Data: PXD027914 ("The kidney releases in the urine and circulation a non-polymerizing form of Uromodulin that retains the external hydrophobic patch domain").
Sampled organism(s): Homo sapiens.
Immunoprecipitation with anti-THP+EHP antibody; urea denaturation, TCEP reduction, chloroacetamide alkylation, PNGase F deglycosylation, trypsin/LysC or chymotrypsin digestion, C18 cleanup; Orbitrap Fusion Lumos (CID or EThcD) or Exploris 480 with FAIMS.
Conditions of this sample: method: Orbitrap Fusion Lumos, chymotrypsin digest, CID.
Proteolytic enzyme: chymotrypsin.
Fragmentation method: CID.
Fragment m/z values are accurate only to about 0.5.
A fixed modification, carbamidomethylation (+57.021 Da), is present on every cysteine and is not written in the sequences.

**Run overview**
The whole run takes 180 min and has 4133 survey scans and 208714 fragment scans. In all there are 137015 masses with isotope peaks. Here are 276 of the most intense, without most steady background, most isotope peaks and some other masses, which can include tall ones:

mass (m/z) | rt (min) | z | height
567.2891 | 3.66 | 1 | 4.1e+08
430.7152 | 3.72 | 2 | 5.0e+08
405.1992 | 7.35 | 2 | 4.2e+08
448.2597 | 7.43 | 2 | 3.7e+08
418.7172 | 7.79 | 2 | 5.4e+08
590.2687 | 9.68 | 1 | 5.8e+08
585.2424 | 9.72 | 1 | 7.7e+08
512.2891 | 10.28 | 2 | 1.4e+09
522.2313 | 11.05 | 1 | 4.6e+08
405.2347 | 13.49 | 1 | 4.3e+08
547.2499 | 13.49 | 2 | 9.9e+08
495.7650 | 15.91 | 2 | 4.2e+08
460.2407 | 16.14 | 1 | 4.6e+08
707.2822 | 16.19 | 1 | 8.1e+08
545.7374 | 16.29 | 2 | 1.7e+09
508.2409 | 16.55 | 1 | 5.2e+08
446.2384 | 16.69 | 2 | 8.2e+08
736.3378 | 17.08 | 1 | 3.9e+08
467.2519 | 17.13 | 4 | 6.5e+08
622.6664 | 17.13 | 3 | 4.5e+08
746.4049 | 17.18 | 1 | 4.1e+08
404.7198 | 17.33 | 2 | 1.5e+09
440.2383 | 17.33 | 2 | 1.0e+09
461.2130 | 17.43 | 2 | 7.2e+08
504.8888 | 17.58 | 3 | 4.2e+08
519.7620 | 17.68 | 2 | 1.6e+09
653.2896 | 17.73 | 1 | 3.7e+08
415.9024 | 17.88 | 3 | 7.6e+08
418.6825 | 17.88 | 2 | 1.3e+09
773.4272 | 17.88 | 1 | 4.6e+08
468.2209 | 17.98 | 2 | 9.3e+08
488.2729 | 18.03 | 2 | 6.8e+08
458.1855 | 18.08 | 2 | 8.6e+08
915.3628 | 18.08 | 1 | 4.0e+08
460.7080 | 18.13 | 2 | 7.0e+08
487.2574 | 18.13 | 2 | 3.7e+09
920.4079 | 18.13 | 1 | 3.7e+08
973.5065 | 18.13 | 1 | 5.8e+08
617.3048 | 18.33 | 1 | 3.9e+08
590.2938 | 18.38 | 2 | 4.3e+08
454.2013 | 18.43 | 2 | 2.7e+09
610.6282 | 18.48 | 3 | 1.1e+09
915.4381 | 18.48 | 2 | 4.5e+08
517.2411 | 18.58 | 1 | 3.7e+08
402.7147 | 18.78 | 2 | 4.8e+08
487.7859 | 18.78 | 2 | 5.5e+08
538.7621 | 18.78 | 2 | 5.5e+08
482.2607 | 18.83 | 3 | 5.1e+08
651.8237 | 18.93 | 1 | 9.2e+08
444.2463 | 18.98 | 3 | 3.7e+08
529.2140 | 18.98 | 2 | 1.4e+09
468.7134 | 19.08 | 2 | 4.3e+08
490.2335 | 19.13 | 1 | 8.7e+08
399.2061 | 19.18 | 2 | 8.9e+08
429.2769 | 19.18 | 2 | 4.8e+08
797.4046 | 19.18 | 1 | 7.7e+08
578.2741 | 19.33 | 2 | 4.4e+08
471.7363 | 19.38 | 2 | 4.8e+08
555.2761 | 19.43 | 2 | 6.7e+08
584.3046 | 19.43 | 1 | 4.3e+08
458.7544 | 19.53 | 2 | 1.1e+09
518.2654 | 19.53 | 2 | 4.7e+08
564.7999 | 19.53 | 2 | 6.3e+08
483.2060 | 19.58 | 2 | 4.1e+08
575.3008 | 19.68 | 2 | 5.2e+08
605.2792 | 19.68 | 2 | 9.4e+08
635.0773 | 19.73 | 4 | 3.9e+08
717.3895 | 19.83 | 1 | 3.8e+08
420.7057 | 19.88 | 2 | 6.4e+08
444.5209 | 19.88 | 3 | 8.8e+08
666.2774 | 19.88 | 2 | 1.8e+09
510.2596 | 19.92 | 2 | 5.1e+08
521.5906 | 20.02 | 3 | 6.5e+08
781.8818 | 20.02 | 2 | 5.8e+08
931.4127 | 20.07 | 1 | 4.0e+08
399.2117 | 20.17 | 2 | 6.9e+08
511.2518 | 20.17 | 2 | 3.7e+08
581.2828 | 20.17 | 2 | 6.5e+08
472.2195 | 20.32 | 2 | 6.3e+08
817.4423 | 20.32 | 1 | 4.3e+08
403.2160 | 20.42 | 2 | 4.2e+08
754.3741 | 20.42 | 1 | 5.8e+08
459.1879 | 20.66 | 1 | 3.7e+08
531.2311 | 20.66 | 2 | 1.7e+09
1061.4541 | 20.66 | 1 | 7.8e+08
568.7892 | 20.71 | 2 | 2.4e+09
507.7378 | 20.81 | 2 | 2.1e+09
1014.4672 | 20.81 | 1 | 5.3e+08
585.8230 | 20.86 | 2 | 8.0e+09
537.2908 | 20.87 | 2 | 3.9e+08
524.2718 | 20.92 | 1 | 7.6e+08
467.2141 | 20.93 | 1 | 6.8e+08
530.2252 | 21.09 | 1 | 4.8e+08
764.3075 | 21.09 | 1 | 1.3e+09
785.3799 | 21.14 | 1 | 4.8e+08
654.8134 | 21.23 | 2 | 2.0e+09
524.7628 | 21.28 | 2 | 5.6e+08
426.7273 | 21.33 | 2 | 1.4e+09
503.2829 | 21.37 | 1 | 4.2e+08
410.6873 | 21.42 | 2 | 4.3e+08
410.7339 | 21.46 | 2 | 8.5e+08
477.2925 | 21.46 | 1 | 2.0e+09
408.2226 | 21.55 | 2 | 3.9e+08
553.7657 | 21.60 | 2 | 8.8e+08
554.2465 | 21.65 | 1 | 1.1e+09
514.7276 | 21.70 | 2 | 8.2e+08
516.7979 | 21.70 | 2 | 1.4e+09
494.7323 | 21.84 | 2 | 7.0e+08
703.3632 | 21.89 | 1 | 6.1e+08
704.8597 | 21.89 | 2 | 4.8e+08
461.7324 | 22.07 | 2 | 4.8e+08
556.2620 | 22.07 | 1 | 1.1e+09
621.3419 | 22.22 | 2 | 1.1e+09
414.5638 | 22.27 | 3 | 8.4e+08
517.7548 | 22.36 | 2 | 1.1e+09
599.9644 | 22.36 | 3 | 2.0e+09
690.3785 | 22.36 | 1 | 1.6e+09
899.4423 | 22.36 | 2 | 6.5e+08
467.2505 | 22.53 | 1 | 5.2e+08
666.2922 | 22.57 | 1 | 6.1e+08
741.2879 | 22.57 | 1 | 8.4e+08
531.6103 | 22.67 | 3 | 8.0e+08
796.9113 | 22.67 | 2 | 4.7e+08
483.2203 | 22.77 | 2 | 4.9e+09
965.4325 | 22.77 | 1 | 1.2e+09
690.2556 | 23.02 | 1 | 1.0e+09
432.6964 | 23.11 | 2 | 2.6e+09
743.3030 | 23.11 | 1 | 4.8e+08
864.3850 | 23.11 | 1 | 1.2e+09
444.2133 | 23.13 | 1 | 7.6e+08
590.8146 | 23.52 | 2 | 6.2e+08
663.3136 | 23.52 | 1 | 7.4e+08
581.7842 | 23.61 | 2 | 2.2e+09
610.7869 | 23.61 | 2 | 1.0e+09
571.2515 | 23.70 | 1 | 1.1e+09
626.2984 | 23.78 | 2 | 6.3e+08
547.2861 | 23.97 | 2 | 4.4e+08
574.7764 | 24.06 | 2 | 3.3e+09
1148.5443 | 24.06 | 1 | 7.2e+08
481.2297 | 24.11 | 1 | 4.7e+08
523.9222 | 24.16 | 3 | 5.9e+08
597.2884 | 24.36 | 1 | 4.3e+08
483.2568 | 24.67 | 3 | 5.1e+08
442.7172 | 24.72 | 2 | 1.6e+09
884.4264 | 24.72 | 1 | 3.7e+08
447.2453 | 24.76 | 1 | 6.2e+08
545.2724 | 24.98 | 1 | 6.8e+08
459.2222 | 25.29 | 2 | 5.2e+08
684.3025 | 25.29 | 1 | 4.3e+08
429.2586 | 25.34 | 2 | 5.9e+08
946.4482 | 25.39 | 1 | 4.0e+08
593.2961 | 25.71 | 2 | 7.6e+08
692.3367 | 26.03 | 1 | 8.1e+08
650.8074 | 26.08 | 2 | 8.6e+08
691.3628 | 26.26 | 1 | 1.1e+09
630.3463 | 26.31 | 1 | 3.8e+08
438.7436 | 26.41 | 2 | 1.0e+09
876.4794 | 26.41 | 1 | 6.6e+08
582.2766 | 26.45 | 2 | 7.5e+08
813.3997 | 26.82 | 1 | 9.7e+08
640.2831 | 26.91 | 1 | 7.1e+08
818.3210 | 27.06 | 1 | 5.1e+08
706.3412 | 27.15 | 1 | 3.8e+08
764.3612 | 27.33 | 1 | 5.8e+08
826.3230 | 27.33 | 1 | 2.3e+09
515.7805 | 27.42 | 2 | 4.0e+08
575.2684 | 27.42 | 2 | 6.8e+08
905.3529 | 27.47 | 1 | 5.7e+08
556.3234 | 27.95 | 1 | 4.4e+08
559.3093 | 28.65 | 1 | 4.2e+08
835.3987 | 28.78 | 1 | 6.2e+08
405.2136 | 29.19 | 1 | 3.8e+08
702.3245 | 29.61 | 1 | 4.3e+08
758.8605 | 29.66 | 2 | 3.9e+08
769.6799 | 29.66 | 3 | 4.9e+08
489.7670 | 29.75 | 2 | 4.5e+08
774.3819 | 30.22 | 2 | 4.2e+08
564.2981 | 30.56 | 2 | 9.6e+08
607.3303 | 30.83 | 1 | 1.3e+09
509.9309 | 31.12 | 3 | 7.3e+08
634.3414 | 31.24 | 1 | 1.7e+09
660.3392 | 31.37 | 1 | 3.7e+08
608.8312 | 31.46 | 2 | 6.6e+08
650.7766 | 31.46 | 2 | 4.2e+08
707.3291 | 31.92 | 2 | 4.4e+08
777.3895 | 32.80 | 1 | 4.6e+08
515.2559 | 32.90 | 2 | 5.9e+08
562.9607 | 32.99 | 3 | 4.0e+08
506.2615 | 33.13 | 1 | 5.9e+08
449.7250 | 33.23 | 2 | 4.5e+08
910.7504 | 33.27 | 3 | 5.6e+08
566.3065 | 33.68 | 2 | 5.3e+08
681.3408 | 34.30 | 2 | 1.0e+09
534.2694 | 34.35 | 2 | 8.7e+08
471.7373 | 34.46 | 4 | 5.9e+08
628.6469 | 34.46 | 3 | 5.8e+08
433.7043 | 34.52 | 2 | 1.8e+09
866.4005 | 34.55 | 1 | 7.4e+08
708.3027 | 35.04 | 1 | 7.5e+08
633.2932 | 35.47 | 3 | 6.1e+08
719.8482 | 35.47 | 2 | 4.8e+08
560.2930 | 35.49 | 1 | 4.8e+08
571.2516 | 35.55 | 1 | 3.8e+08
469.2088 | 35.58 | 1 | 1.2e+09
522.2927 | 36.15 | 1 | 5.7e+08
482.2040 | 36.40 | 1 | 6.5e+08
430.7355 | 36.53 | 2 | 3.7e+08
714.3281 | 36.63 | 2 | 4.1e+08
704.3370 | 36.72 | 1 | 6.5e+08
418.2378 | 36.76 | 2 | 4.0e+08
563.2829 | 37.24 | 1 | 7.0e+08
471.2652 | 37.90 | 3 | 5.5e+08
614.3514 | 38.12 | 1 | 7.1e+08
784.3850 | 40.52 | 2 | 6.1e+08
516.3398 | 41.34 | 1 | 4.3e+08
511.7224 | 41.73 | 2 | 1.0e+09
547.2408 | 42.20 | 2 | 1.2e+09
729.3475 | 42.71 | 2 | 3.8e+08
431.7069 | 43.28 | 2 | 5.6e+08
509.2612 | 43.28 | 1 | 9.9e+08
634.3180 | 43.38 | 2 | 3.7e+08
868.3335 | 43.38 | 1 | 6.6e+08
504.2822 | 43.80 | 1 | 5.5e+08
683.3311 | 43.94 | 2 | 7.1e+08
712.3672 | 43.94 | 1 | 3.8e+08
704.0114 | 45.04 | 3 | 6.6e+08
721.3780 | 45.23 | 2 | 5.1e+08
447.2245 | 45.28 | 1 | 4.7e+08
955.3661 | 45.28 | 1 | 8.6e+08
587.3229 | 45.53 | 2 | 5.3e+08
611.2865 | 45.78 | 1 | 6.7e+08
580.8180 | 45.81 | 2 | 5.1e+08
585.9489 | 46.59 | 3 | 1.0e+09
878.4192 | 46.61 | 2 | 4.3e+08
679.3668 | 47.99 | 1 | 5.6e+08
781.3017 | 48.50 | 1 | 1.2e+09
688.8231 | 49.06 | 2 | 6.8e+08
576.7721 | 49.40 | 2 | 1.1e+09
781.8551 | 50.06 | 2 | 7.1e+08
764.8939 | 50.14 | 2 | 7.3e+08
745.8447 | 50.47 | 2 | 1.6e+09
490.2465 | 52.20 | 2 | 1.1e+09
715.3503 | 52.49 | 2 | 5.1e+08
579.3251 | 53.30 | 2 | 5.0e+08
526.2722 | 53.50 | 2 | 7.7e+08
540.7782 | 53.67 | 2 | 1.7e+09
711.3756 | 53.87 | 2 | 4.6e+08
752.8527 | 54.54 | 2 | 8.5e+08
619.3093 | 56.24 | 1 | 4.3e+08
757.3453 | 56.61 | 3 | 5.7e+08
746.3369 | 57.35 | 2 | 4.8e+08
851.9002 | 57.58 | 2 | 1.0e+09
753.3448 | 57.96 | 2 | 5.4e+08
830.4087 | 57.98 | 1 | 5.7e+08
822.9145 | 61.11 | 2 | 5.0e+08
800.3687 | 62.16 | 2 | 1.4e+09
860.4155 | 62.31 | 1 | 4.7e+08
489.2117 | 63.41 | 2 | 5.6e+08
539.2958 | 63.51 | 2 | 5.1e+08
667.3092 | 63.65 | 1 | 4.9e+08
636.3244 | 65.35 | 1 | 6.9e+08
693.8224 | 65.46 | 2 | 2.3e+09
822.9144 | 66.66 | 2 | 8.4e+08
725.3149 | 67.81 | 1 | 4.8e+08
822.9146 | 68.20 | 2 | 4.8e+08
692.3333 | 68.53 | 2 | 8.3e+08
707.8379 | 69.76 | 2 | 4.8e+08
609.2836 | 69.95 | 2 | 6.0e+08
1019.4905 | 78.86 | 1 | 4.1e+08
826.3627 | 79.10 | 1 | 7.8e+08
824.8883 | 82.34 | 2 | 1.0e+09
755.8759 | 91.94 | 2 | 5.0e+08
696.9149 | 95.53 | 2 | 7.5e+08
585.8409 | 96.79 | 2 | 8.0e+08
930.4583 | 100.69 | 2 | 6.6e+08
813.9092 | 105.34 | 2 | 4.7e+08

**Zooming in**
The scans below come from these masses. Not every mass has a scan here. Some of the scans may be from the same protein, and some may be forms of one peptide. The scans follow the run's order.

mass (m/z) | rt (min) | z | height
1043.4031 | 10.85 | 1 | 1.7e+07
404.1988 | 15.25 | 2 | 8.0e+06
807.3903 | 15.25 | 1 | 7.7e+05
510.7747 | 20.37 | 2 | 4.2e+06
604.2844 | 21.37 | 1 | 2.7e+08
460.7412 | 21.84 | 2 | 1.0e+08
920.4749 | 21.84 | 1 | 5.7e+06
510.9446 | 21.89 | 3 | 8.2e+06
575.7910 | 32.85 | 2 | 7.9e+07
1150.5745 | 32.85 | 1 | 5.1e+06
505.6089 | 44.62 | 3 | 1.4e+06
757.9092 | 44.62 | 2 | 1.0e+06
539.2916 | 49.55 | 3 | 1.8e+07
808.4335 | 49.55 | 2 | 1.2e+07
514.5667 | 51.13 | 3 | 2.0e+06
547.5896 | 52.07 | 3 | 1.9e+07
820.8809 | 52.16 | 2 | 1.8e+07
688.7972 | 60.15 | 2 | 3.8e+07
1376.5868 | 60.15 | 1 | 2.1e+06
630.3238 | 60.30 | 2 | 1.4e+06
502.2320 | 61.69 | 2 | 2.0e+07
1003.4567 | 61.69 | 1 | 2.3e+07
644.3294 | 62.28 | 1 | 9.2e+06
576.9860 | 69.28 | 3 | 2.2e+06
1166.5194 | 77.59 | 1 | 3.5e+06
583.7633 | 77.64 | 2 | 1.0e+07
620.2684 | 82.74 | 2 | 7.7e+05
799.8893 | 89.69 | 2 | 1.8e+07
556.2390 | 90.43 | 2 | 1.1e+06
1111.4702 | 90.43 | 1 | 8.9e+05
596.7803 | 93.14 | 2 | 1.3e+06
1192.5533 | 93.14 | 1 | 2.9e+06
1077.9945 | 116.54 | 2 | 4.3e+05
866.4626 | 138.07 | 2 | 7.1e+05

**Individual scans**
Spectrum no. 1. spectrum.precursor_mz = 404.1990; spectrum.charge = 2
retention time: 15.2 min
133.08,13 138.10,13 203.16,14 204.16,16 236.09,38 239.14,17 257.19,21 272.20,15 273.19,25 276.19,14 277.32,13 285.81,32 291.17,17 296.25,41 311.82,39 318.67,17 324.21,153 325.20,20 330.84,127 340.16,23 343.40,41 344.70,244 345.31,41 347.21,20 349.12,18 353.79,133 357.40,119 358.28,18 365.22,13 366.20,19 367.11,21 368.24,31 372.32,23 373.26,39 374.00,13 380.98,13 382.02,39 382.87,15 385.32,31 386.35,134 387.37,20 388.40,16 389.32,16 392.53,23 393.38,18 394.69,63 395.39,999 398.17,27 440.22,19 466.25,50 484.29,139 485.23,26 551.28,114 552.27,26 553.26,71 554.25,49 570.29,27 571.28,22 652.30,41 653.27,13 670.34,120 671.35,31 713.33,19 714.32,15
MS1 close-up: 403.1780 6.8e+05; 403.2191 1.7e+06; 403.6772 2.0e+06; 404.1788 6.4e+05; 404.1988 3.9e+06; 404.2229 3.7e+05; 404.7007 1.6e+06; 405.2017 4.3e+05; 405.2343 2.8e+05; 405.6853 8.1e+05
Hits:
  HWVGAHT [0.99]
From: N-acetylmuramoyl-L-alanine amidase (PGLYRP2, Q96PD5)
Peak labels:
395.39 → p-H2O++
344.70 → b6++
324.21 → b2+
484.29 → y5+
670.34 → y6+
551.28 → b5+
466.25 → y5-H2O+
296.25 → a2+
652.30 → y6-H2O+
385.32 → y4+
671.35 → y6+ M+1
552.27 → b5+ M+1
485.23 → y5+ M+1
367.11 → y4-H2O+
257.19 → y2+
653.27 → y6-H2O+ M+1

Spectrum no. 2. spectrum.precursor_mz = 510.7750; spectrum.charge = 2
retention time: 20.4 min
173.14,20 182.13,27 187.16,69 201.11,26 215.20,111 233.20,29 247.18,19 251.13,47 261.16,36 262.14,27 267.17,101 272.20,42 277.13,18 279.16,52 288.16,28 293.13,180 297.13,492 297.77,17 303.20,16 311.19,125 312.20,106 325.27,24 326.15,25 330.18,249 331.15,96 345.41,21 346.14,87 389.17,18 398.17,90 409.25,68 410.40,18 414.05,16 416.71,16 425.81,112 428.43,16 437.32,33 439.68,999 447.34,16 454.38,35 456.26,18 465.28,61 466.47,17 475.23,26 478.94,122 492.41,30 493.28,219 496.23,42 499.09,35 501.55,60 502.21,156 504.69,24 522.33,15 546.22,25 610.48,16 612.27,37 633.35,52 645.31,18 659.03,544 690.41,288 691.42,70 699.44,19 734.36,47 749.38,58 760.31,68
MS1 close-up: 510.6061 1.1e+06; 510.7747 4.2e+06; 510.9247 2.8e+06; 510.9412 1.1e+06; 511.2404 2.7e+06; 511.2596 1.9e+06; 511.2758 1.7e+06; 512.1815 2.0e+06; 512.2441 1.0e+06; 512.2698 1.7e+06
Hits:
  LGCPAIHPR [0.99]
From: N-acetylmuramoyl-L-alanine amidase (PGLYRP2, Q96PD5)
Peak labels:
297.13 → y5++
690.41 → y6+
425.81 → y7++
346.14 → y6++
691.42 → y6+ M+1
409.25 → y3+
749.38 → b7+
272.20 → y2+
612.27 → b6+
410.40 → y3+ M+1

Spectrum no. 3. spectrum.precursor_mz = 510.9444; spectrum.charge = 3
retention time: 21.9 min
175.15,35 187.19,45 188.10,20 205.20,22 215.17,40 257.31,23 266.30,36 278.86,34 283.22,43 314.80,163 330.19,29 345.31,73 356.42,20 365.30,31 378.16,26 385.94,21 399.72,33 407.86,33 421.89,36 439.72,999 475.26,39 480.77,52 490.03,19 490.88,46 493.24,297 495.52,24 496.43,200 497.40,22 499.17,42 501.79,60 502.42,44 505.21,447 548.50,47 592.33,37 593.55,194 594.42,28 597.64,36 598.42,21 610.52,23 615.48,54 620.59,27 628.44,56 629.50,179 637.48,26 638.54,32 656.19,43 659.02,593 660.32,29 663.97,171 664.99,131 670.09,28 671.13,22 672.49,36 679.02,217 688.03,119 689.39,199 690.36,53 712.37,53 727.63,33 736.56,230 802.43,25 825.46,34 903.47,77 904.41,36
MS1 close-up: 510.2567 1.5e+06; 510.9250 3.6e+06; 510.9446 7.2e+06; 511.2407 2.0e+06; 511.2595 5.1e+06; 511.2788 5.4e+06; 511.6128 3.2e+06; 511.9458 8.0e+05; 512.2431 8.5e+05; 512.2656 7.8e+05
Hits:
  RTVRDTLPSCAVR [0.99]
From: N-acetylmuramoyl-L-alanine amidase (PGLYRP2, Q96PD5)
Peak labels:
679.02 → b12++ or y12-H2O++
496.43 → b4-NH3+
689.39 → y6+
629.50 → b11++
314.80 → b5++
688.03 → y12++
903.47 → y8+
628.44 → b5+
690.36 → y6+ M+1
592.33 → y5+
904.41 → y8+ M+1
421.89 → b7++
175.15 → y1+
365.30 → b6++
637.48 → y11++
802.43 → y7+
497.40 → b4-NH3+ M+1

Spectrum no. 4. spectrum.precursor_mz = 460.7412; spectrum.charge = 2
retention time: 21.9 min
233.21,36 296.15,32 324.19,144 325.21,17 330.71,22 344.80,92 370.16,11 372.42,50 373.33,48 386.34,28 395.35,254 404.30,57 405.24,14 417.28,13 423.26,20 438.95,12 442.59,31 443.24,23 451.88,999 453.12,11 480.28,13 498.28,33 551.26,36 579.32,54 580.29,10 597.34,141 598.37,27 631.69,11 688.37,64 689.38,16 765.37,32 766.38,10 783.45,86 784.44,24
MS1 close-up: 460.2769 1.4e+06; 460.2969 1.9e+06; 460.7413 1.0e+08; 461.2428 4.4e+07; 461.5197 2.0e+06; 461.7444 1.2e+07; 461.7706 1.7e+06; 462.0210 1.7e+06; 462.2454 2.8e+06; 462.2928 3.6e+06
Against scan 1, this peptide measures about 113.08 Da heavier. Recurring here: that scan's b2+, b5+ and b6++. Shifted by that mass: scan 1's y4+ to 498.28 (y5+ here), y5+ to 597.34 (y6+ here), y6+ to 783.45 (y7+ here).
Hits:
  HWVGAHTL [0.99]
From: N-acetylmuramoyl-L-alanine amidase (PGLYRP2, Q96PD5)
Peak labels:
451.88 → p-H2O++
395.35 → a3+ or b7++
324.19 → b2+
597.34 → y6+
344.80 → b6++
783.45 → y7+
688.37 → b6+
579.32 → y6-H2O+
233.21 → y2+
551.26 → b5+
498.28 → y5+
765.37 → y7-H2O+
296.15 → a2+
598.37 → y6+ M+1
784.44 → y7+ M+1
689.38 → b6+ M+1
580.29 → y6-H2O+ M+1
766.38 → y7-H2O+ M+1

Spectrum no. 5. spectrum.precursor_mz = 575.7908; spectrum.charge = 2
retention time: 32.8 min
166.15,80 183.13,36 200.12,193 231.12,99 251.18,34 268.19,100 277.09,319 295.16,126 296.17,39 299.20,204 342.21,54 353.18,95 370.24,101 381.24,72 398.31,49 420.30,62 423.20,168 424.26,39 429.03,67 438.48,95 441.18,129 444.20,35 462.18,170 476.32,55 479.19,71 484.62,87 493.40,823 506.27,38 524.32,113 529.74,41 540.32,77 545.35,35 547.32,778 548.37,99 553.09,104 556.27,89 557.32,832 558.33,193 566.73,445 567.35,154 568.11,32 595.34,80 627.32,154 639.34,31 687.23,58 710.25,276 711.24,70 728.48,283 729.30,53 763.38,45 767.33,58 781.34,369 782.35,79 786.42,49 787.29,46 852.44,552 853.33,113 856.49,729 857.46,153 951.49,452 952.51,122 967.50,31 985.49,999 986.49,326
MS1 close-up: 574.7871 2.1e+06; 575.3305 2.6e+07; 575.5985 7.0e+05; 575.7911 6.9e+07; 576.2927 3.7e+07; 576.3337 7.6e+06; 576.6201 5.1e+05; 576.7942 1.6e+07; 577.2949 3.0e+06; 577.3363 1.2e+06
Hits:
  AQVAAN(+0.98)ATKEF [0.99]
From: N-acetylmuramoyl-L-alanine amidase (PGLYRP2, Q96PD5)
Peak labels:
985.49 → b10+
493.40 → b10++
856.49 → b9+
852.44 → y8+
951.49 → y9+
566.73 → p-H2O++
781.34 → y7+
986.49 → b10+ M+1
277.09 → y2-H2O+
728.48 → b8+
710.25 → y6+ or b8-H2O+
299.20 → b3+
200.12 → b2+
423.20 → y3+
627.32 → b7+
857.46 → b9+ M+1
441.18 → b5+
295.16 → y2+
952.51 → y9+ M+1
853.33 → y8+ M+1
524.32 → y4+
370.24 → b4+
353.18 → b4-NH3+
556.27 → b6+
595.34 → y5+
166.15 → y1+
782.35 → y7+ M+1
540.32 → y10++
476.32 → y9++
342.21 → a4+
729.30 → b8+ M+1
763.38 → y7-H2O+
506.27 → y4-H2O+
183.13 → b2-NH3+
967.50 → b10-H2O+

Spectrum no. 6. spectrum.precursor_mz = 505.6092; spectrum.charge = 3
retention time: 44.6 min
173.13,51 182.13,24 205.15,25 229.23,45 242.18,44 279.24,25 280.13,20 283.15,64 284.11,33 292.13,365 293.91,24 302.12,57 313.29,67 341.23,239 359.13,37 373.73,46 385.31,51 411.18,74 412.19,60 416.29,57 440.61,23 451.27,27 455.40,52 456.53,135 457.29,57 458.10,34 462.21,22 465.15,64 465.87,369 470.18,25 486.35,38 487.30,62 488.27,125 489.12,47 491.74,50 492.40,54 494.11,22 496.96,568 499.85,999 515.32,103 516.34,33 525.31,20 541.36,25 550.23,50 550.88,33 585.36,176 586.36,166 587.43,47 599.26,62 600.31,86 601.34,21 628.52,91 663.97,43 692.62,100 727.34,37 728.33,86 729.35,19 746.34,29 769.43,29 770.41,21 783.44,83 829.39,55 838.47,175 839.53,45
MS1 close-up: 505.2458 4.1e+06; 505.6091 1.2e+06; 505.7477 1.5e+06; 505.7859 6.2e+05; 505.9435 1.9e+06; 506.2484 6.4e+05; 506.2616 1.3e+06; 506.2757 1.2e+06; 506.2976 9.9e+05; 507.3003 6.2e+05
Hits:
  VRDTLPSCAVRAGL [0.99]
From: N-acetylmuramoyl-L-alanine amidase (PGLYRP2, Q96PD5)
Peak labels:
499.85 → p-H2O+++
465.87 → y9++
585.36 → b5+
515.32 → y5+
692.62 → b13++
628.52 → b11++
416.29 → y4+
373.73 → y7++
516.34 → y5+ M+1
746.34 → y7+
769.43 → b7+

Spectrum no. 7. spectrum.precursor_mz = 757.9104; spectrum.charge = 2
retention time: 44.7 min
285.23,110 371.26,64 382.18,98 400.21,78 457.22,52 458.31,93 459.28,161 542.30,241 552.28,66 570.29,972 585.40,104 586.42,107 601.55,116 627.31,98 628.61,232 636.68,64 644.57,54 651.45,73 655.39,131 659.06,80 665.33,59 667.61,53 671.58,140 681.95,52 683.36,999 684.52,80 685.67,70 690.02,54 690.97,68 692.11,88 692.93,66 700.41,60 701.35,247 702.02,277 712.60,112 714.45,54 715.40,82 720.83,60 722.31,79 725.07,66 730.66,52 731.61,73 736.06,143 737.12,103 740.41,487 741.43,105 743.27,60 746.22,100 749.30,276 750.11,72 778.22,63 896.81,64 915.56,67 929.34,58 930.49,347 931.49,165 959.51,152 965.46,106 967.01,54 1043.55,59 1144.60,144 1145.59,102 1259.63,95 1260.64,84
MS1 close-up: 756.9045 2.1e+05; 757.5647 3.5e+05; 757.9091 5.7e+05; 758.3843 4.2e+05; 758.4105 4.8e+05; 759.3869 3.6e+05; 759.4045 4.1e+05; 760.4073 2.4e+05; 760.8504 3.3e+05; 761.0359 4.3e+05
The same neutral mass as scan 6, in a different charge state and at about the same time. The peaks in common include scan 6's b5+, b11++ and y7+.
Hits:
  VRDTLPSCAVRAGL [0.99]
From: N-acetylmuramoyl-L-alanine amidase (PGLYRP2, Q96PD5)
Peak labels:
683.36 → b13-H2O++
930.49 → y9+
628.61 → b11++
931.49 → y9+ M+1
1144.60 → y11+
586.42 → y6+
585.40 → b5+
1145.59 → y11+ M+1
746.22 → y7+
1259.63 → y12+
1260.64 → y12+ M+1
371.26 → b3+
1043.55 → y10+
665.33 → b6-NH3+
929.34 → b8+

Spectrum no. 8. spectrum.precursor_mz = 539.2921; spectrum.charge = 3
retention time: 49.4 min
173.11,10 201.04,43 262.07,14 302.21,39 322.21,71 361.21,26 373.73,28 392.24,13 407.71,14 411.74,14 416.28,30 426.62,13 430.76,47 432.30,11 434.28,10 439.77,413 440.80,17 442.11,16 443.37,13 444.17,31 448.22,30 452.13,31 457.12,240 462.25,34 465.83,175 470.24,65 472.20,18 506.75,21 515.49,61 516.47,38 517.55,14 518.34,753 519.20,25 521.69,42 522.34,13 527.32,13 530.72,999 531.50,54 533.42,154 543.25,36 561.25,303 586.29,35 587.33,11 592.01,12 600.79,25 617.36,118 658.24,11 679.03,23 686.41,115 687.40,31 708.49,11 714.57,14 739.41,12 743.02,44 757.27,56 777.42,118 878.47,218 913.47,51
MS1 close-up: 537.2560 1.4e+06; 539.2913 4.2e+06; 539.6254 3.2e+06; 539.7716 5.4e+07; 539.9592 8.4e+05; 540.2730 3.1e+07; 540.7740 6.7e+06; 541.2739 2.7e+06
Relative to scan 7, this peptide measures about 101.05 Da heavier. Shared peaks include that scan's y6+. Moved by the same mass, divided by the ion's charge: that scan's b5+ to 686.41 (b6+ here), b11++ to 679.03 (b12++ here).
Hits:
  TVRDTLPSCAVRAGL [0.99]
From: N-acetylmuramoyl-L-alanine amidase (PGLYRP2, Q96PD5)
Peak labels:
457.12 → y9-H2O++ or y9-NH3++
465.83 → y9++
533.42 → p-H2O+++
686.41 → b6+
913.47 → y9-NH3+
743.02 → b14++
201.04 → b2+
586.29 → y6+
687.40 → b6+ M+1
416.28 → y4+
373.73 → y7++
600.79 → b11++
679.03 → b12++
587.33 → y6+ M+1

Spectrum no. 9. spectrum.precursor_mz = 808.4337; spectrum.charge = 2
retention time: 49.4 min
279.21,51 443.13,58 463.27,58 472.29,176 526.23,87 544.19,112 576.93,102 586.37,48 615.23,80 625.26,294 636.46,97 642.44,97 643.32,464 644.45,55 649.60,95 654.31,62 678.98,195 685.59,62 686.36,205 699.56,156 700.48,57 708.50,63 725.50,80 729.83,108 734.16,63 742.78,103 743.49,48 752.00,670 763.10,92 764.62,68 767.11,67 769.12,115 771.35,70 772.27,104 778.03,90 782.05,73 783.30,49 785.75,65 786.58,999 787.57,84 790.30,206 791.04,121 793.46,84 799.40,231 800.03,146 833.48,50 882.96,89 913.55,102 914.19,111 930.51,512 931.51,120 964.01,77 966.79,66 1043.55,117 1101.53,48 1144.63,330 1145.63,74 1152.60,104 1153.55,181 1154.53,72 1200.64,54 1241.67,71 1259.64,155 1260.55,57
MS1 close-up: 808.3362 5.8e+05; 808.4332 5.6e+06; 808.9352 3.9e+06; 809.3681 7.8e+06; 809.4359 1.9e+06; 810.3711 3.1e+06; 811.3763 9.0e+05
Same neutral mass as scan 8, in a different charge state and at about the same time. Shared peaks include that scan's b6+, b12++ and y6+.
Hits:
  TVRDTLPSCAVRAGL [0.99]
From: N-acetylmuramoyl-L-alanine amidase (PGLYRP2, Q96PD5)
Peak labels:
930.51 → y9+
1144.63 → y11+
799.40 → p-H2O++
686.36 → b6+
678.98 → b12++
472.29 → b4+
699.56 → y13-H2O++
1259.64 → y12+
931.51 → y9+ M+1
1043.55 → y10+
913.55 → y9-NH3+
1145.63 → y11+ M+1
1241.67 → y12-H2O+
708.50 → y13++
1260.55 → y12+ M+1
1200.64 → b11+
833.48 → y8+
783.30 → b7+
1101.53 → b10+
586.37 → y6+

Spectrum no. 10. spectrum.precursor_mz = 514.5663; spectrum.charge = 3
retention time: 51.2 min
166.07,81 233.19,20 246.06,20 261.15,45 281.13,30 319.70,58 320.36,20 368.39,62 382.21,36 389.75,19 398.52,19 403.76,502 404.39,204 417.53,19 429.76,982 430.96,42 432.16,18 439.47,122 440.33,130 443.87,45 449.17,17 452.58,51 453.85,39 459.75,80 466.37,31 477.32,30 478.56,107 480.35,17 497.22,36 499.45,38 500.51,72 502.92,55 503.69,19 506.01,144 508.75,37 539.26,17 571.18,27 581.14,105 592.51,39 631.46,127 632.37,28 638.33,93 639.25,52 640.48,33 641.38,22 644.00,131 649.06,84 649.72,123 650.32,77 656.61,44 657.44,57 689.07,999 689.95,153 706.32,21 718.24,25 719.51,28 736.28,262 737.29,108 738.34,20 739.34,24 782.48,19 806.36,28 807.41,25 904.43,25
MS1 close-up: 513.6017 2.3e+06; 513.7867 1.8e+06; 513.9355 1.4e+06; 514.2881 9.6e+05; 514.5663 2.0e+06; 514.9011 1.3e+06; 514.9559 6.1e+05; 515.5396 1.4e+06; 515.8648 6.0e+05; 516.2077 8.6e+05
Hits:
  HHTYVPAPPCTDF [0.99]
From: N-acetylmuramoyl-L-alanine amidase (PGLYRP2, Q96PD5)
Peak labels:
689.07 → b12++
403.76 → b7++
736.28 → y6+
631.46 → b11++
737.29 → y6+ M+1
581.14 → b10++
638.33 → b5+
166.07 → y1+
368.39 → b6++
382.21 → y3+
281.13 → y2+
806.36 → b7+
904.43 → y8+

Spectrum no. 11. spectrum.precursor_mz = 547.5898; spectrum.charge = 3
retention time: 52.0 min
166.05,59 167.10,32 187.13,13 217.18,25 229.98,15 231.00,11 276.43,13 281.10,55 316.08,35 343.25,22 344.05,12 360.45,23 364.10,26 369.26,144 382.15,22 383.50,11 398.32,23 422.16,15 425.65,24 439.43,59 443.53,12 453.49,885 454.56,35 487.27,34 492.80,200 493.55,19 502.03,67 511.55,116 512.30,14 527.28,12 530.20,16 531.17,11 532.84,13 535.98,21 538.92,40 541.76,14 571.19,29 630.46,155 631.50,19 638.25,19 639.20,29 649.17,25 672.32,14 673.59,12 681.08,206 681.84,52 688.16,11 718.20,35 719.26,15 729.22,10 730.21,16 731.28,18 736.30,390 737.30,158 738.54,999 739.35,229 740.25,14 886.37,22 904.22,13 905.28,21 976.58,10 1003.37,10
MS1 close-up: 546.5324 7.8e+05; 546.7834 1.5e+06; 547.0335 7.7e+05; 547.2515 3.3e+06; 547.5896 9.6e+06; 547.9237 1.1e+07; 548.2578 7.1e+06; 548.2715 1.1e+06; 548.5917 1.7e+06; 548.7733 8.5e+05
Relative to scan 10, the neutral mass is about 99.07 Da heavier. Recurring here: that scan's y1+, y2+, y3+ and y6+. Moved by the same mass, divided by the ion's charge: that scan's b7++ to 453.49 (b8++ here), b10++ to 630.46 (b11++ here), b11++ to 681.08 (b12++ here), b12++ to 738.54 (b13++ here).
Hits:
  VHHTYVPAPPCTDF [0.99]
From: N-acetylmuramoyl-L-alanine amidase (PGLYRP2, Q96PD5)
Peak labels:
738.54 → b13++
453.49 → b8++
736.30 → y6+
681.08 → b12++
492.80 → b9-H2O++ or b13+++
630.46 → b11++
369.26 → b6++
166.05 → y1+
281.10 → y2+
718.20 → y6-H2O+
639.20 → y5+
364.10 → y3-H2O+
886.37 → y8-H2O+
382.15 → y3+
719.26 → y6-H2O+ M+1

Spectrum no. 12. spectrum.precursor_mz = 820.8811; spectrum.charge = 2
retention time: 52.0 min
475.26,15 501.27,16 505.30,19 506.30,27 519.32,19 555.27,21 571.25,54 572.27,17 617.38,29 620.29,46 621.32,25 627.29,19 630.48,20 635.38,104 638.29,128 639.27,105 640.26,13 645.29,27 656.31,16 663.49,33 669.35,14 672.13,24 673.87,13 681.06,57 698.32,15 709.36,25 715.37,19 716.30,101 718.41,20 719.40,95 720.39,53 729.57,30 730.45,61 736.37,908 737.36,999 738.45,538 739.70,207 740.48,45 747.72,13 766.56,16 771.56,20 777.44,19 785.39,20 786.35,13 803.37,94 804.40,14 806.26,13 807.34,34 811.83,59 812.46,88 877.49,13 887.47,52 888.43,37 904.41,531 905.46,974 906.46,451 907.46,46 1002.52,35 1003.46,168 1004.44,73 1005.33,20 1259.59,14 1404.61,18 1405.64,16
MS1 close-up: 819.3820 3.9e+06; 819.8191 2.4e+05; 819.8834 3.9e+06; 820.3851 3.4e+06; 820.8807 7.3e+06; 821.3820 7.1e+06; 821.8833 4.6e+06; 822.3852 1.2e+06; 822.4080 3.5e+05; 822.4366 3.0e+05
Relative to scan 10, this peptide measures about 99.07 Da heavier. Shared peaks include that scan's y6+ and y8+. Shifted by that mass: that scan's b5+ to 737.36 (b6+ here), b7+ to 905.46 (b8+ here).
Hits:
  VHHTYVPAPPCTDF [0.99]
From: N-acetylmuramoyl-L-alanine amidase (PGLYRP2, Q96PD5)
Peak labels:
737.36 → b6+
905.46 → b8+
736.37 → y6+
738.45 → b6+ M+1
904.41 → y8+
906.46 → b8+ M+1
1003.46 → y9+
638.29 → b5+
639.27 → y5+
719.40 → b6-H2O+
1004.44 → y9+ M+1
887.47 → b8-H2O+
620.29 → b5-H2O+
888.43 → b8-H2O+ M+1
1002.52 → b9+
807.34 → y7+
709.36 → a6+
718.41 → y6-H2O+
1259.59 → b11+
640.26 → y5+ M+1

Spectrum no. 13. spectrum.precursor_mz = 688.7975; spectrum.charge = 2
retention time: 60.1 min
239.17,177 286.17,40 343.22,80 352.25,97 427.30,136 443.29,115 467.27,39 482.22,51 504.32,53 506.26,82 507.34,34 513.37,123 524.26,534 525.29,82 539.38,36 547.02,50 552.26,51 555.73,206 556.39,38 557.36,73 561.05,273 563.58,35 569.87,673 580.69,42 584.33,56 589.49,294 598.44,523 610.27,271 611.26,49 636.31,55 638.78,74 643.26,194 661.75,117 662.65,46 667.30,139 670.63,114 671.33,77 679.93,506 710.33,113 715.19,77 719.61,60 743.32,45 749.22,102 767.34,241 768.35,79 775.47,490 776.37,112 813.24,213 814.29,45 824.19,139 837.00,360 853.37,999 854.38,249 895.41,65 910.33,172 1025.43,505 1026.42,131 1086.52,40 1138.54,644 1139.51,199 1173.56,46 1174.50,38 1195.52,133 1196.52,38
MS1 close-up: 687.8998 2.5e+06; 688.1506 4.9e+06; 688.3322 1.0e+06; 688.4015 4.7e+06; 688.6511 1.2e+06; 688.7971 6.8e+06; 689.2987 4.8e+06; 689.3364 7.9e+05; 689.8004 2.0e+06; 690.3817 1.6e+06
Hits:
  HQDTQGWGDIGY [0.99]
From: N-acetylmuramoyl-L-alanine amidase (PGLYRP2, Q96PD5)
Peak labels:
853.37 → b7+
569.87 → b10++
1138.54 → b10+
524.26 → y5+
598.44 → b11++
679.93 → p-H2O++
1025.43 → b9+
610.27 → b5+
854.38 → b7+ M+1
767.34 → y7+
1139.51 → b10+ M+1
239.17 → y2+
910.33 → b8+
667.30 → b6+
427.30 → b7++
1195.52 → b11+
1026.42 → b9+ M+1
513.37 → b9++
710.33 → y6+
352.25 → y3+
506.26 → y5-H2O+
525.29 → y5+ M+1
768.35 → y7+ M+1
895.41 → y8+
482.22 → b4+
611.26 → b5+ M+1
467.27 → y4+
1196.52 → b11+ M+1
507.34 → y5-H2O+ M+1

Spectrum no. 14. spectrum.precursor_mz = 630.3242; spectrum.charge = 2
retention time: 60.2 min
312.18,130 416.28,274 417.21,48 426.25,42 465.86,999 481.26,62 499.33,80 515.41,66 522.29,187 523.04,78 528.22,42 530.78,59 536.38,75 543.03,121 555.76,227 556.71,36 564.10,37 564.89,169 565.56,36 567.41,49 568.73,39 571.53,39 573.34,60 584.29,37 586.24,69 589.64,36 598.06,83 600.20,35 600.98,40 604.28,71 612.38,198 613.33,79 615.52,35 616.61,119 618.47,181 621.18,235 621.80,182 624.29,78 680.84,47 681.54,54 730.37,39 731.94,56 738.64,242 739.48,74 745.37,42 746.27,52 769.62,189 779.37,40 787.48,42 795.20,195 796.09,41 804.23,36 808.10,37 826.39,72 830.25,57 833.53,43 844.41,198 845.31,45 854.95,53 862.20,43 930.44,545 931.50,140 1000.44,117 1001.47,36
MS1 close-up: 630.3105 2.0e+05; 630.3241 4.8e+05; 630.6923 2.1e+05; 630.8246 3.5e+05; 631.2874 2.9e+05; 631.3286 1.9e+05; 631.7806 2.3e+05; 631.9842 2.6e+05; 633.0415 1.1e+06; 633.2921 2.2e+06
Compared with scan 6, this peptide measures about 255.17 Da lighter. Recurring here: that scan's y4+, y5+ and y9++. Moved by the same mass, divided by the ion's charge: that scan's b13++ to 564.89 (b11++ here).
Hits:
  DTLPSCAVRAGL [0.99]
From: N-acetylmuramoyl-L-alanine amidase (PGLYRP2, Q96PD5)
Peak labels:
465.86 → y9++
930.44 → y9+
416.28 → y4+
621.18 → p-H2O++
844.41 → b8+
522.29 → y10++
564.89 → b11++
931.50 → y9+ M+1
312.18 → b3-H2O+
1000.44 → b9+
826.39 → b8-H2O+
515.41 → y5+
845.31 → b8+ M+1
833.53 → y8+
745.37 → b7+
1001.47 → b9+ M+1

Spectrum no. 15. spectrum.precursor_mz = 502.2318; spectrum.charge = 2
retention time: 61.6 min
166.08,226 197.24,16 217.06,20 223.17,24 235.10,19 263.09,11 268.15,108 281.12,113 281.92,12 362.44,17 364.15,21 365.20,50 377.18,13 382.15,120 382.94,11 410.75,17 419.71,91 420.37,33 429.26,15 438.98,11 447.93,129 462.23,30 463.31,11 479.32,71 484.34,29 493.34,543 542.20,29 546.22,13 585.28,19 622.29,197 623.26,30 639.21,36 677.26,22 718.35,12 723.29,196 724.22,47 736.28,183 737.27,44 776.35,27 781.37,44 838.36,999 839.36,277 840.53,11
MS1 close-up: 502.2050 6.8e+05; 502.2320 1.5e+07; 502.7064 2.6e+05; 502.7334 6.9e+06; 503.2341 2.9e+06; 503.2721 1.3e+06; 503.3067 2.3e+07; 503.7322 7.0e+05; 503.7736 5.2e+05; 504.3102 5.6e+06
Against scan 10, this peptide measures about 538.23 Da lighter. Shared peaks include scan 10's y1+, y2+, y3+ and y6+. Moved by the same mass: that scan's b7+ to 268.15 (b3+ here).
Hits:
  VPAPPCTDF [0.99]
From: N-acetylmuramoyl-L-alanine amidase (PGLYRP2, Q96PD5)
Peak labels:
838.36 → b8+
493.34 → p-H2O++
839.36 → b8+ M+1
166.08 → y1+
622.29 → b6+
723.29 → b7+
736.28 → y6+
382.15 → y3+
281.12 → y2+
268.15 → b3+
365.20 → b4+
724.22 → b7+ M+1
737.27 → y6+ M+1
639.21 → y5+
623.26 → b6+ M+1
462.23 → b5+
542.20 → y4+
364.15 → y3-H2O+
463.31 → b5+ M+1

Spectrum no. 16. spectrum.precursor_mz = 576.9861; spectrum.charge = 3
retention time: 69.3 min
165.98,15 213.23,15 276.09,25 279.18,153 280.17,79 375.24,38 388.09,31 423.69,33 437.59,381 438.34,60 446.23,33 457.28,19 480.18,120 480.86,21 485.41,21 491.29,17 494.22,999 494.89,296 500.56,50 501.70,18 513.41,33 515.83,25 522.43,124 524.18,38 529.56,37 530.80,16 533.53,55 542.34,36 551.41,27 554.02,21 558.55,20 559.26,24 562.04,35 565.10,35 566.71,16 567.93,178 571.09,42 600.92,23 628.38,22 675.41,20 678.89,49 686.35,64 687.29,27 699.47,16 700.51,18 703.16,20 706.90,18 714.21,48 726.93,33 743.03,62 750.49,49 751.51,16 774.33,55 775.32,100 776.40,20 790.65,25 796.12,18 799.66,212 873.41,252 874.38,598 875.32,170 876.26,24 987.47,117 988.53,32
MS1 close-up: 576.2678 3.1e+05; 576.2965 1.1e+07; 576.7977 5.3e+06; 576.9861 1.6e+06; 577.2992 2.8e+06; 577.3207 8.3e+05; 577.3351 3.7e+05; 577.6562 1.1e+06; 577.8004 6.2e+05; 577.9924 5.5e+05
Compared with scan 8, this peptide measures about 113.08 Da heavier. The peaks in common include scan 8's b6+, b11++ and b14++. Shifted by that mass, divided by the ion's charge: that scan's y9++ to 522.43 (y10++ here).
Hits:
  TVRDTLPSCAVRAGLL [0.90]
From: N-acetylmuramoyl-L-alanine amidase (PGLYRP2, Q96PD5)
Peak labels:
799.66 → b15++
522.43 → y10++
686.35 → b6+
743.03 → b14++
551.41 → b10++
687.29 → b6+ M+1
515.83 → b9++
600.92 → b11++
628.38 → y6+

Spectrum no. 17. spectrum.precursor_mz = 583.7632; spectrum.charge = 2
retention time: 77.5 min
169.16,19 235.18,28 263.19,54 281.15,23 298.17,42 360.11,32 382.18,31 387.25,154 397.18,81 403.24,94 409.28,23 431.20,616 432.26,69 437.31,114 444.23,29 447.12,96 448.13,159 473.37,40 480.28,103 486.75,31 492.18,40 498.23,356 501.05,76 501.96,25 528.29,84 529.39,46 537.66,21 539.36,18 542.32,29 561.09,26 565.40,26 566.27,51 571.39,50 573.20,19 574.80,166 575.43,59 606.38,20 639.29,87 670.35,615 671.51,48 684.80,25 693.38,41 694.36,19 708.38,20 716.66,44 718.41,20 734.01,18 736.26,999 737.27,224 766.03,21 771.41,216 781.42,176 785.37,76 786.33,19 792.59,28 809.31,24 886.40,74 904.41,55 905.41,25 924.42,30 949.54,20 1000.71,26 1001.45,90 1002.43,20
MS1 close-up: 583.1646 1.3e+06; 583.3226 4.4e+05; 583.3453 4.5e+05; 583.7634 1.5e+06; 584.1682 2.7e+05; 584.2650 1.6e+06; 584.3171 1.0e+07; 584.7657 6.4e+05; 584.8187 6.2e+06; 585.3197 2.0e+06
Compared with scan 15, this peptide measures about 163.06 Da heavier. The peaks in common include scan 15's y2+, y3+, y4+, y5+ and y6+. Moved by the same mass: that scan's b3+ to 431.20 (b4+ here), b4+ to 528.29 (b5+ here), b6+ to 785.37 (b7+ here), b8+ to 1001.45 (b9+ here).
Hits:
  YVPAPPCTDF [0.99]
From: N-acetylmuramoyl-L-alanine amidase (PGLYRP2, Q96PD5)
Peak labels:
736.26 → y6+
431.20 → b4+
737.27 → y6+ M+1
574.80 → p-H2O++
403.24 → a4+
1001.45 → b9+
639.29 → y5+
528.29 → b5+
785.37 → b7+
432.26 → b4+ M+1
904.41 → y8+
263.19 → b2+
360.11 → b3+
382.18 → y3+
542.32 → y4+
235.18 → a2+
905.41 → y8+ M+1
281.15 → y2+
1002.43 → b9+ M+1
786.33 → b7+ M+1

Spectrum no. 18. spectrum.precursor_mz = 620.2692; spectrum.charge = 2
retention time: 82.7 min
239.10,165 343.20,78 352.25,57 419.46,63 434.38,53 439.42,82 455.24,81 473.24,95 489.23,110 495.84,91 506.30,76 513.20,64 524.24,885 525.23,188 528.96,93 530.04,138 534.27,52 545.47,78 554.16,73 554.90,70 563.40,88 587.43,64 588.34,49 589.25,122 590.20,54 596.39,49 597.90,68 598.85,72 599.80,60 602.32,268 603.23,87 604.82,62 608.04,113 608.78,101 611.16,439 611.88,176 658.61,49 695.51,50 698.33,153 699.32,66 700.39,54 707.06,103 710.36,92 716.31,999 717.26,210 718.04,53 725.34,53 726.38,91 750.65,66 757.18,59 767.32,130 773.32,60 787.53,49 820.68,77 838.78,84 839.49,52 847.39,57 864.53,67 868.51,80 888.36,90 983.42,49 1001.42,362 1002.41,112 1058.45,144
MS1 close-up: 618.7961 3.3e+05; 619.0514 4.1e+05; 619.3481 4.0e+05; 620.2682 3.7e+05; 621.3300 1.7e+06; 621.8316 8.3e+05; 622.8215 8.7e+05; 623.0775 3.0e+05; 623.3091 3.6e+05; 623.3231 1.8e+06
Relative to scan 13, the neutral mass is about 137.06 Da lighter. Recurring here: that scan's y2+, y3+, y5+, y6+ and y7+. Shifted by that mass: scan 13's b5+ to 473.24 (b4+ here), b7+ to 716.31 (b6+ here), b8+ to 773.32 (b7+ here), b9+ to 888.36 (b8+ here), b10+ to 1001.42 (b9+ here).
Hits:
  QDTQGWGDIGY [0.99]
From: N-acetylmuramoyl-L-alanine amidase (PGLYRP2, Q96PD5)
Peak labels:
716.31 → b6+
524.24 → y5+
611.16 → p-H2O++
1001.42 → b9+
717.26 → b6+ M+1
525.23 → y5+ M+1
239.10 → y2+
698.33 → b6-H2O+
1058.45 → b10+
767.32 → y7+
1002.41 → b9+ M+1
473.24 → b4+
710.36 → y6+
888.36 → b8+
455.24 → b4-H2O+
506.30 → y5-H2O+
513.20 → b5-NH3+
773.32 → b7+
352.25 → y3+
983.42 → b9-H2O+

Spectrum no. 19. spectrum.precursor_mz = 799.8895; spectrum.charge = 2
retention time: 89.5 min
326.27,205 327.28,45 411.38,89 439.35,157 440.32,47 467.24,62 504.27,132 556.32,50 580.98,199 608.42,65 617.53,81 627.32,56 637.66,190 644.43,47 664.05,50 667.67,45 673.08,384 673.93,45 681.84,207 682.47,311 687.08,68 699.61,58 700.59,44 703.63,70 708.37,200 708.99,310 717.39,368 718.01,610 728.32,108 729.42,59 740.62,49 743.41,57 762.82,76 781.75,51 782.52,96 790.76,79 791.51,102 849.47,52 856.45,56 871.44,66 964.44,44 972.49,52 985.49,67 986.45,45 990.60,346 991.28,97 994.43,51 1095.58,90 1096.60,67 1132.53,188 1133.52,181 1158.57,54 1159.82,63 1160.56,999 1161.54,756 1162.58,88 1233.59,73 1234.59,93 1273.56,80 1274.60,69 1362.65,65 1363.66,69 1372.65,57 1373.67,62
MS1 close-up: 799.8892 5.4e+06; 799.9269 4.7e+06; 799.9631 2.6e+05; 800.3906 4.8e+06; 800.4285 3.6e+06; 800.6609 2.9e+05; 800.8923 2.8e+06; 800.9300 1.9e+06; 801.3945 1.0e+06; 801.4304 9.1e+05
Relative to scan 5, the neutral mass is about 448.20 Da heavier. Shared peaks include scan 5's b6+, b7+, b8+, b9+ and b10+. Shifted by that mass, divided by the ion's charge: scan 5's b10++ to 717.39 (b14++ here), y2+ to 743.41 (y6+ here), y3+ to 871.44 (y7+ here), y4+ to 972.49 (y8+ here).
Hits:
  AQVAAN(+0.98)ATKEFTEAF [0.95]
From: N-acetylmuramoyl-L-alanine amidase (PGLYRP2, Q96PD5)
Peak labels:
717.39 → b14++
681.84 → b13++
1132.53 → b11+
728.32 → b8+
617.53 → b12++
1233.59 → b12+
1363.66 → b13+ M+1
985.49 → b10+
871.44 → y7+
1362.65 → b13+
467.24 → y4+
729.42 → b8+ M+1
743.41 → y6+
627.32 → b7+
856.45 → b9+
1158.57 → y10+
972.49 → y8+
556.32 → b6+
986.45 → b10+ M+1

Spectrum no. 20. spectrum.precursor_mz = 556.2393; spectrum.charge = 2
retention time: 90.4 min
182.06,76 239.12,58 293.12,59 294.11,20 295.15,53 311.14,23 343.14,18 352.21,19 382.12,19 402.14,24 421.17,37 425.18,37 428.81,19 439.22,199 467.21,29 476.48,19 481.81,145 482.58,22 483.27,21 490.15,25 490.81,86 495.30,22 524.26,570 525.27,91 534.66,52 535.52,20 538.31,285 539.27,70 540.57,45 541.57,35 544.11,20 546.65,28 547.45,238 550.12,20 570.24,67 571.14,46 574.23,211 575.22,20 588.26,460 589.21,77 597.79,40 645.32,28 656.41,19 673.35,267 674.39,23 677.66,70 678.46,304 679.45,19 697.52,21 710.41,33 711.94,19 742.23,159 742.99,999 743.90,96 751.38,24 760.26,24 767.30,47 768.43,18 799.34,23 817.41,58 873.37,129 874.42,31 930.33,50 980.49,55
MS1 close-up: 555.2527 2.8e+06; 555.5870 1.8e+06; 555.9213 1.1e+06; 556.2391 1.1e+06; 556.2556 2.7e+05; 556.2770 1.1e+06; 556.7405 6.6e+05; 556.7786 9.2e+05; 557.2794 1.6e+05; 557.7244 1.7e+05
Against scan 18, the neutral mass is about 128.06 Da lighter. Shared peaks include that scan's y2+, y3+, y5+, y6+ and y7+. Moved by the same mass: that scan's b6+ to 588.26 (b5+ here), b7+ to 645.32 (b6+ here), b8+ to 760.26 (b7+ here), b9+ to 873.37 (b8+ here), b10+ to 930.33 (b9+ here).
Hits:
  DTQGWGDIGY [0.99]
From: N-acetylmuramoyl-L-alanine amidase (PGLYRP2, Q96PD5)
Peak labels:
524.26 → y5+
588.26 → b5+
547.45 → p-H2O++
742.23 → b7-H2O+
873.37 → b8+
525.27 → y5+ M+1
589.21 → b5+ M+1
182.06 → y1+
570.24 → b5-H2O+
239.12 → y2+
930.33 → b9+
767.30 → y7+
710.41 → y6+
874.42 → b8+ M+1
467.21 → y4+
645.32 → b6+
402.14 → b4+
760.26 → b7+
352.21 → y3+
768.43 → y7+ M+1

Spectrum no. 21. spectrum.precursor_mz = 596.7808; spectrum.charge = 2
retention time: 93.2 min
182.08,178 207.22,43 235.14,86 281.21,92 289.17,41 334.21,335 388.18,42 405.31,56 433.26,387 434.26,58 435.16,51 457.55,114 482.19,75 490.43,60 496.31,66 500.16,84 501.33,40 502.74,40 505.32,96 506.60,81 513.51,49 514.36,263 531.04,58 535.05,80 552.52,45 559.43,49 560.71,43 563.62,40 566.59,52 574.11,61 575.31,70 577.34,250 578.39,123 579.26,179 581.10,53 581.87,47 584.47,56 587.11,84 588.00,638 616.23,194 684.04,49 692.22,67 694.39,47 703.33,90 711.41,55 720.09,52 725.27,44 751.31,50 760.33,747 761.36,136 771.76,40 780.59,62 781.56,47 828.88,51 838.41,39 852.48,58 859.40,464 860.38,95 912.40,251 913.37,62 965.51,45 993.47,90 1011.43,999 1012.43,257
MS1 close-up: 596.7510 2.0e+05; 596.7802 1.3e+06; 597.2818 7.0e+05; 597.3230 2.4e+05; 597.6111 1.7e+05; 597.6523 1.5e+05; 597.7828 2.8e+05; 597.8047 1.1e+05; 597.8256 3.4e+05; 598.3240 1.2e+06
Hits:
  SFVVGSDGYVY [0.99]
From: N-acetylmuramoyl-L-alanine amidase (PGLYRP2, Q96PD5)
Peak labels:
1011.43 → b10+
760.33 → y7+
588.00 → p-H2O++
859.40 → y8+
433.26 → b4+
334.21 → b3+
1012.43 → b10+ M+1
912.40 → b9+
577.34 → b6+
616.23 → y5+
182.08 → y1+
761.36 → y7+ M+1
578.39 → b6+ M+1
860.38 → y8+ M+1
281.21 → y2+
993.47 → b10-H2O+
703.33 → y6+
235.14 → b2+
692.22 → b7+
913.37 → b9+ M+1
490.43 → b5+
434.26 → b4+ M+1
405.31 → a4+
207.22 → a2+

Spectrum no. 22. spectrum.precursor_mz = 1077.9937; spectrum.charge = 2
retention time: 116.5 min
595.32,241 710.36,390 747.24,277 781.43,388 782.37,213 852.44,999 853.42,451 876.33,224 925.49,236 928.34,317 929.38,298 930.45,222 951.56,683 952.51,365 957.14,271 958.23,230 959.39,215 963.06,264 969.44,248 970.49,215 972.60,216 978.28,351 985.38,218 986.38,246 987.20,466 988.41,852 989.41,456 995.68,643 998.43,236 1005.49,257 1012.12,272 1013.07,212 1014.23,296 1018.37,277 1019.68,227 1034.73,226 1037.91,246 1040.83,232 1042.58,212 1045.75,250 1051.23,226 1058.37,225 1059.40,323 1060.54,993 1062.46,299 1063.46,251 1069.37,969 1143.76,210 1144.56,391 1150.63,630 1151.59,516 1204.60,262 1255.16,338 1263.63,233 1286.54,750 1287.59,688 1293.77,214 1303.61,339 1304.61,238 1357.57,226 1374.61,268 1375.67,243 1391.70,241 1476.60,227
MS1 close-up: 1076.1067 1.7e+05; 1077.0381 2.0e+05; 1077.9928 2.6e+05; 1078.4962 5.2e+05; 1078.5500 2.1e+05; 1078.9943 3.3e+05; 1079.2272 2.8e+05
Compared with scan 5, this peptide measures about 1004.41 Da heavier. Recurring here: that scan's y5+, y7+, y8+ and y9+. Moved by the same mass, divided by the ion's charge: that scan's b2+ to 1204.60 (b10+ here), b3+ to 1303.61 (b11+ here), b4+ to 1374.61 (b12+ here), b10++ to 995.68 (b18++ here).
Hits:
  QCMSQEQLAQVAAN(+0.98)ATKEF [0.98]
From: N-acetylmuramoyl-L-alanine amidase (PGLYRP2, Q96PD5)
Peak labels:
852.44 → y8+
1069.37 → p-H2O++
988.41 → b8-NH3+
1286.54 → b11-NH3+
1287.59 → b11-NH3+ M+1
951.56 → y9+
995.68 → b18++
1150.63 → y11+
1151.59 → y11+ M+1
989.41 → b8-NH3+ M+1
853.42 → y8+ M+1
710.36 → y6+
781.43 → y7+
952.51 → y9+ M+1
1303.61 → b11+
1014.23 → y18++
747.24 → b6-NH3+
1374.61 → b12+
1204.60 → b10+
1005.49 → b8+
1375.67 → b12+ M+1
595.32 → y5+
1391.70 → y13+
1304.61 → b11+ M+1
1263.63 → y12+
1357.57 → b12-NH3+
782.37 → y7+ M+1

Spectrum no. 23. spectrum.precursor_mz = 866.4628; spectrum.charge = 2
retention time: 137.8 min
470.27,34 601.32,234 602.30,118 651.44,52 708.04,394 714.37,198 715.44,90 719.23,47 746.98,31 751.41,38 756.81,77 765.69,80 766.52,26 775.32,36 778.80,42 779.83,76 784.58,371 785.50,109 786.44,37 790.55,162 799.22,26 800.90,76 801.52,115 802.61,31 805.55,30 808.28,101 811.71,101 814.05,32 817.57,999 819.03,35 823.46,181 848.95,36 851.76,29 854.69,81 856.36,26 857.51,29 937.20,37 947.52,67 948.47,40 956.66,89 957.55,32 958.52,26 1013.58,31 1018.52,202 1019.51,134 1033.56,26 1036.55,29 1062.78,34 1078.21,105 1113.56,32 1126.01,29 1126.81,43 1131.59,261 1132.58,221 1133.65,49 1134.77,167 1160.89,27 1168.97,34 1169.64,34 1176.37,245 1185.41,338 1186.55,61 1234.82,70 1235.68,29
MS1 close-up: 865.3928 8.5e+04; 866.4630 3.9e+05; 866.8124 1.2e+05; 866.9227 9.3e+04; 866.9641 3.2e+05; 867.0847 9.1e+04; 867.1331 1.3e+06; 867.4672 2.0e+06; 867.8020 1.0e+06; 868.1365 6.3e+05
Hits:
  GVAIVGN(+0.98)YTAALPTEAAL [0.85]
From: N-acetylmuramoyl-L-alanine amidase (PGLYRP2, Q96PD5)
Peak labels:
1131.59 → b12+
601.32 → y6+
1132.58 → b12+ M+1
1018.52 → b11+
714.37 → y7+
1019.51 → b11+ M+1
602.30 → y6+ M+1
715.44 → y7+ M+1
947.52 → b10+
948.47 → b10+ M+1
775.32 → b8+
1113.56 → b12-H2O+
857.51 → p-H2O++

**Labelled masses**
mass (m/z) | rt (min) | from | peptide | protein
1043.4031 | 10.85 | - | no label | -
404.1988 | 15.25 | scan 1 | HWVGAHT | PGLYRP2
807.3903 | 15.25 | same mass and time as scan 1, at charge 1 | HWVGAHT | PGLYRP2
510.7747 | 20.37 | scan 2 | LGCPAIHPR | PGLYRP2
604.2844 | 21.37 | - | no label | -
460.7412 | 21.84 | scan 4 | HWVGAHTL | PGLYRP2
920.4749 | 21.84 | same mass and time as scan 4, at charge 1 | HWVGAHTL | PGLYRP2
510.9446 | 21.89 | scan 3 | RTVRDTLPSCAVR | PGLYRP2
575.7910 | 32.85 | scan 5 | AQVAAN(+0.98)ATKEF | PGLYRP2
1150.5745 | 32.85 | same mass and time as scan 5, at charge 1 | AQVAAN(+0.98)ATKEF | PGLYRP2
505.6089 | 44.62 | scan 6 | VRDTLPSCAVRAGL | PGLYRP2
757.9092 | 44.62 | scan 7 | VRDTLPSCAVRAGL | PGLYRP2
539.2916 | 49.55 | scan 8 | TVRDTLPSCAVRAGL | PGLYRP2
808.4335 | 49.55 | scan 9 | TVRDTLPSCAVRAGL | PGLYRP2
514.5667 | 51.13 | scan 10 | HHTYVPAPPCTDF | PGLYRP2
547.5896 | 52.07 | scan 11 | VHHTYVPAPPCTDF | PGLYRP2
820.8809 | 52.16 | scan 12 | VHHTYVPAPPCTDF | PGLYRP2
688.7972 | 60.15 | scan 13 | HQDTQGWGDIGY | PGLYRP2
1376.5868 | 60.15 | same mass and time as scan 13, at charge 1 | HQDTQGWGDIGY | PGLYRP2
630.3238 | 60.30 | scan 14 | DTLPSCAVRAGL | PGLYRP2
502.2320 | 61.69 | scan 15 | VPAPPCTDF | PGLYRP2
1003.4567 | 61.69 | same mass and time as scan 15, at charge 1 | VPAPPCTDF | PGLYRP2
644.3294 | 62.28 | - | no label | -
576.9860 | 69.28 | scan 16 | TVRDTLPSCAVRAGLL | PGLYRP2
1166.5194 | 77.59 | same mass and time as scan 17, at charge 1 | YVPAPPCTDF | PGLYRP2
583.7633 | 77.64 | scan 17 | YVPAPPCTDF | PGLYRP2
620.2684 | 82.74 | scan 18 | QDTQGWGDIGY | PGLYRP2
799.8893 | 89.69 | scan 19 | AQVAAN(+0.98)ATKEFTEAF | PGLYRP2
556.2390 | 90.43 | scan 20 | DTQGWGDIGY | PGLYRP2
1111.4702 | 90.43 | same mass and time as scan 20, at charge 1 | DTQGWGDIGY | PGLYRP2
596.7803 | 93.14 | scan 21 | SFVVGSDGYVY | PGLYRP2
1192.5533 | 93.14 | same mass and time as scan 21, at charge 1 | SFVVGSDGYVY | PGLYRP2
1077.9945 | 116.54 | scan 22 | QCMSQEQLAQVAAN(+0.98)ATKEF | PGLYRP2
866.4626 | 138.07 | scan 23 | GVAIVGN(+0.98)YTAALPTEAAL | PGLYRP2

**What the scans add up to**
- Scans 1, 2, 3, 4, 5, 6, 7, 8, 9, 10, 11, 12, 13, 14, 15, 16, 17, 18, 19, 20, 21, 22 and 23: 20 peptides of N-acetylmuramoyl-L-alanine amidase (PGLYRP2, Q96PD5). These scans cover residues 354-385, 409-422, 436-458, 464-471 and 479-513 of its 576 residues.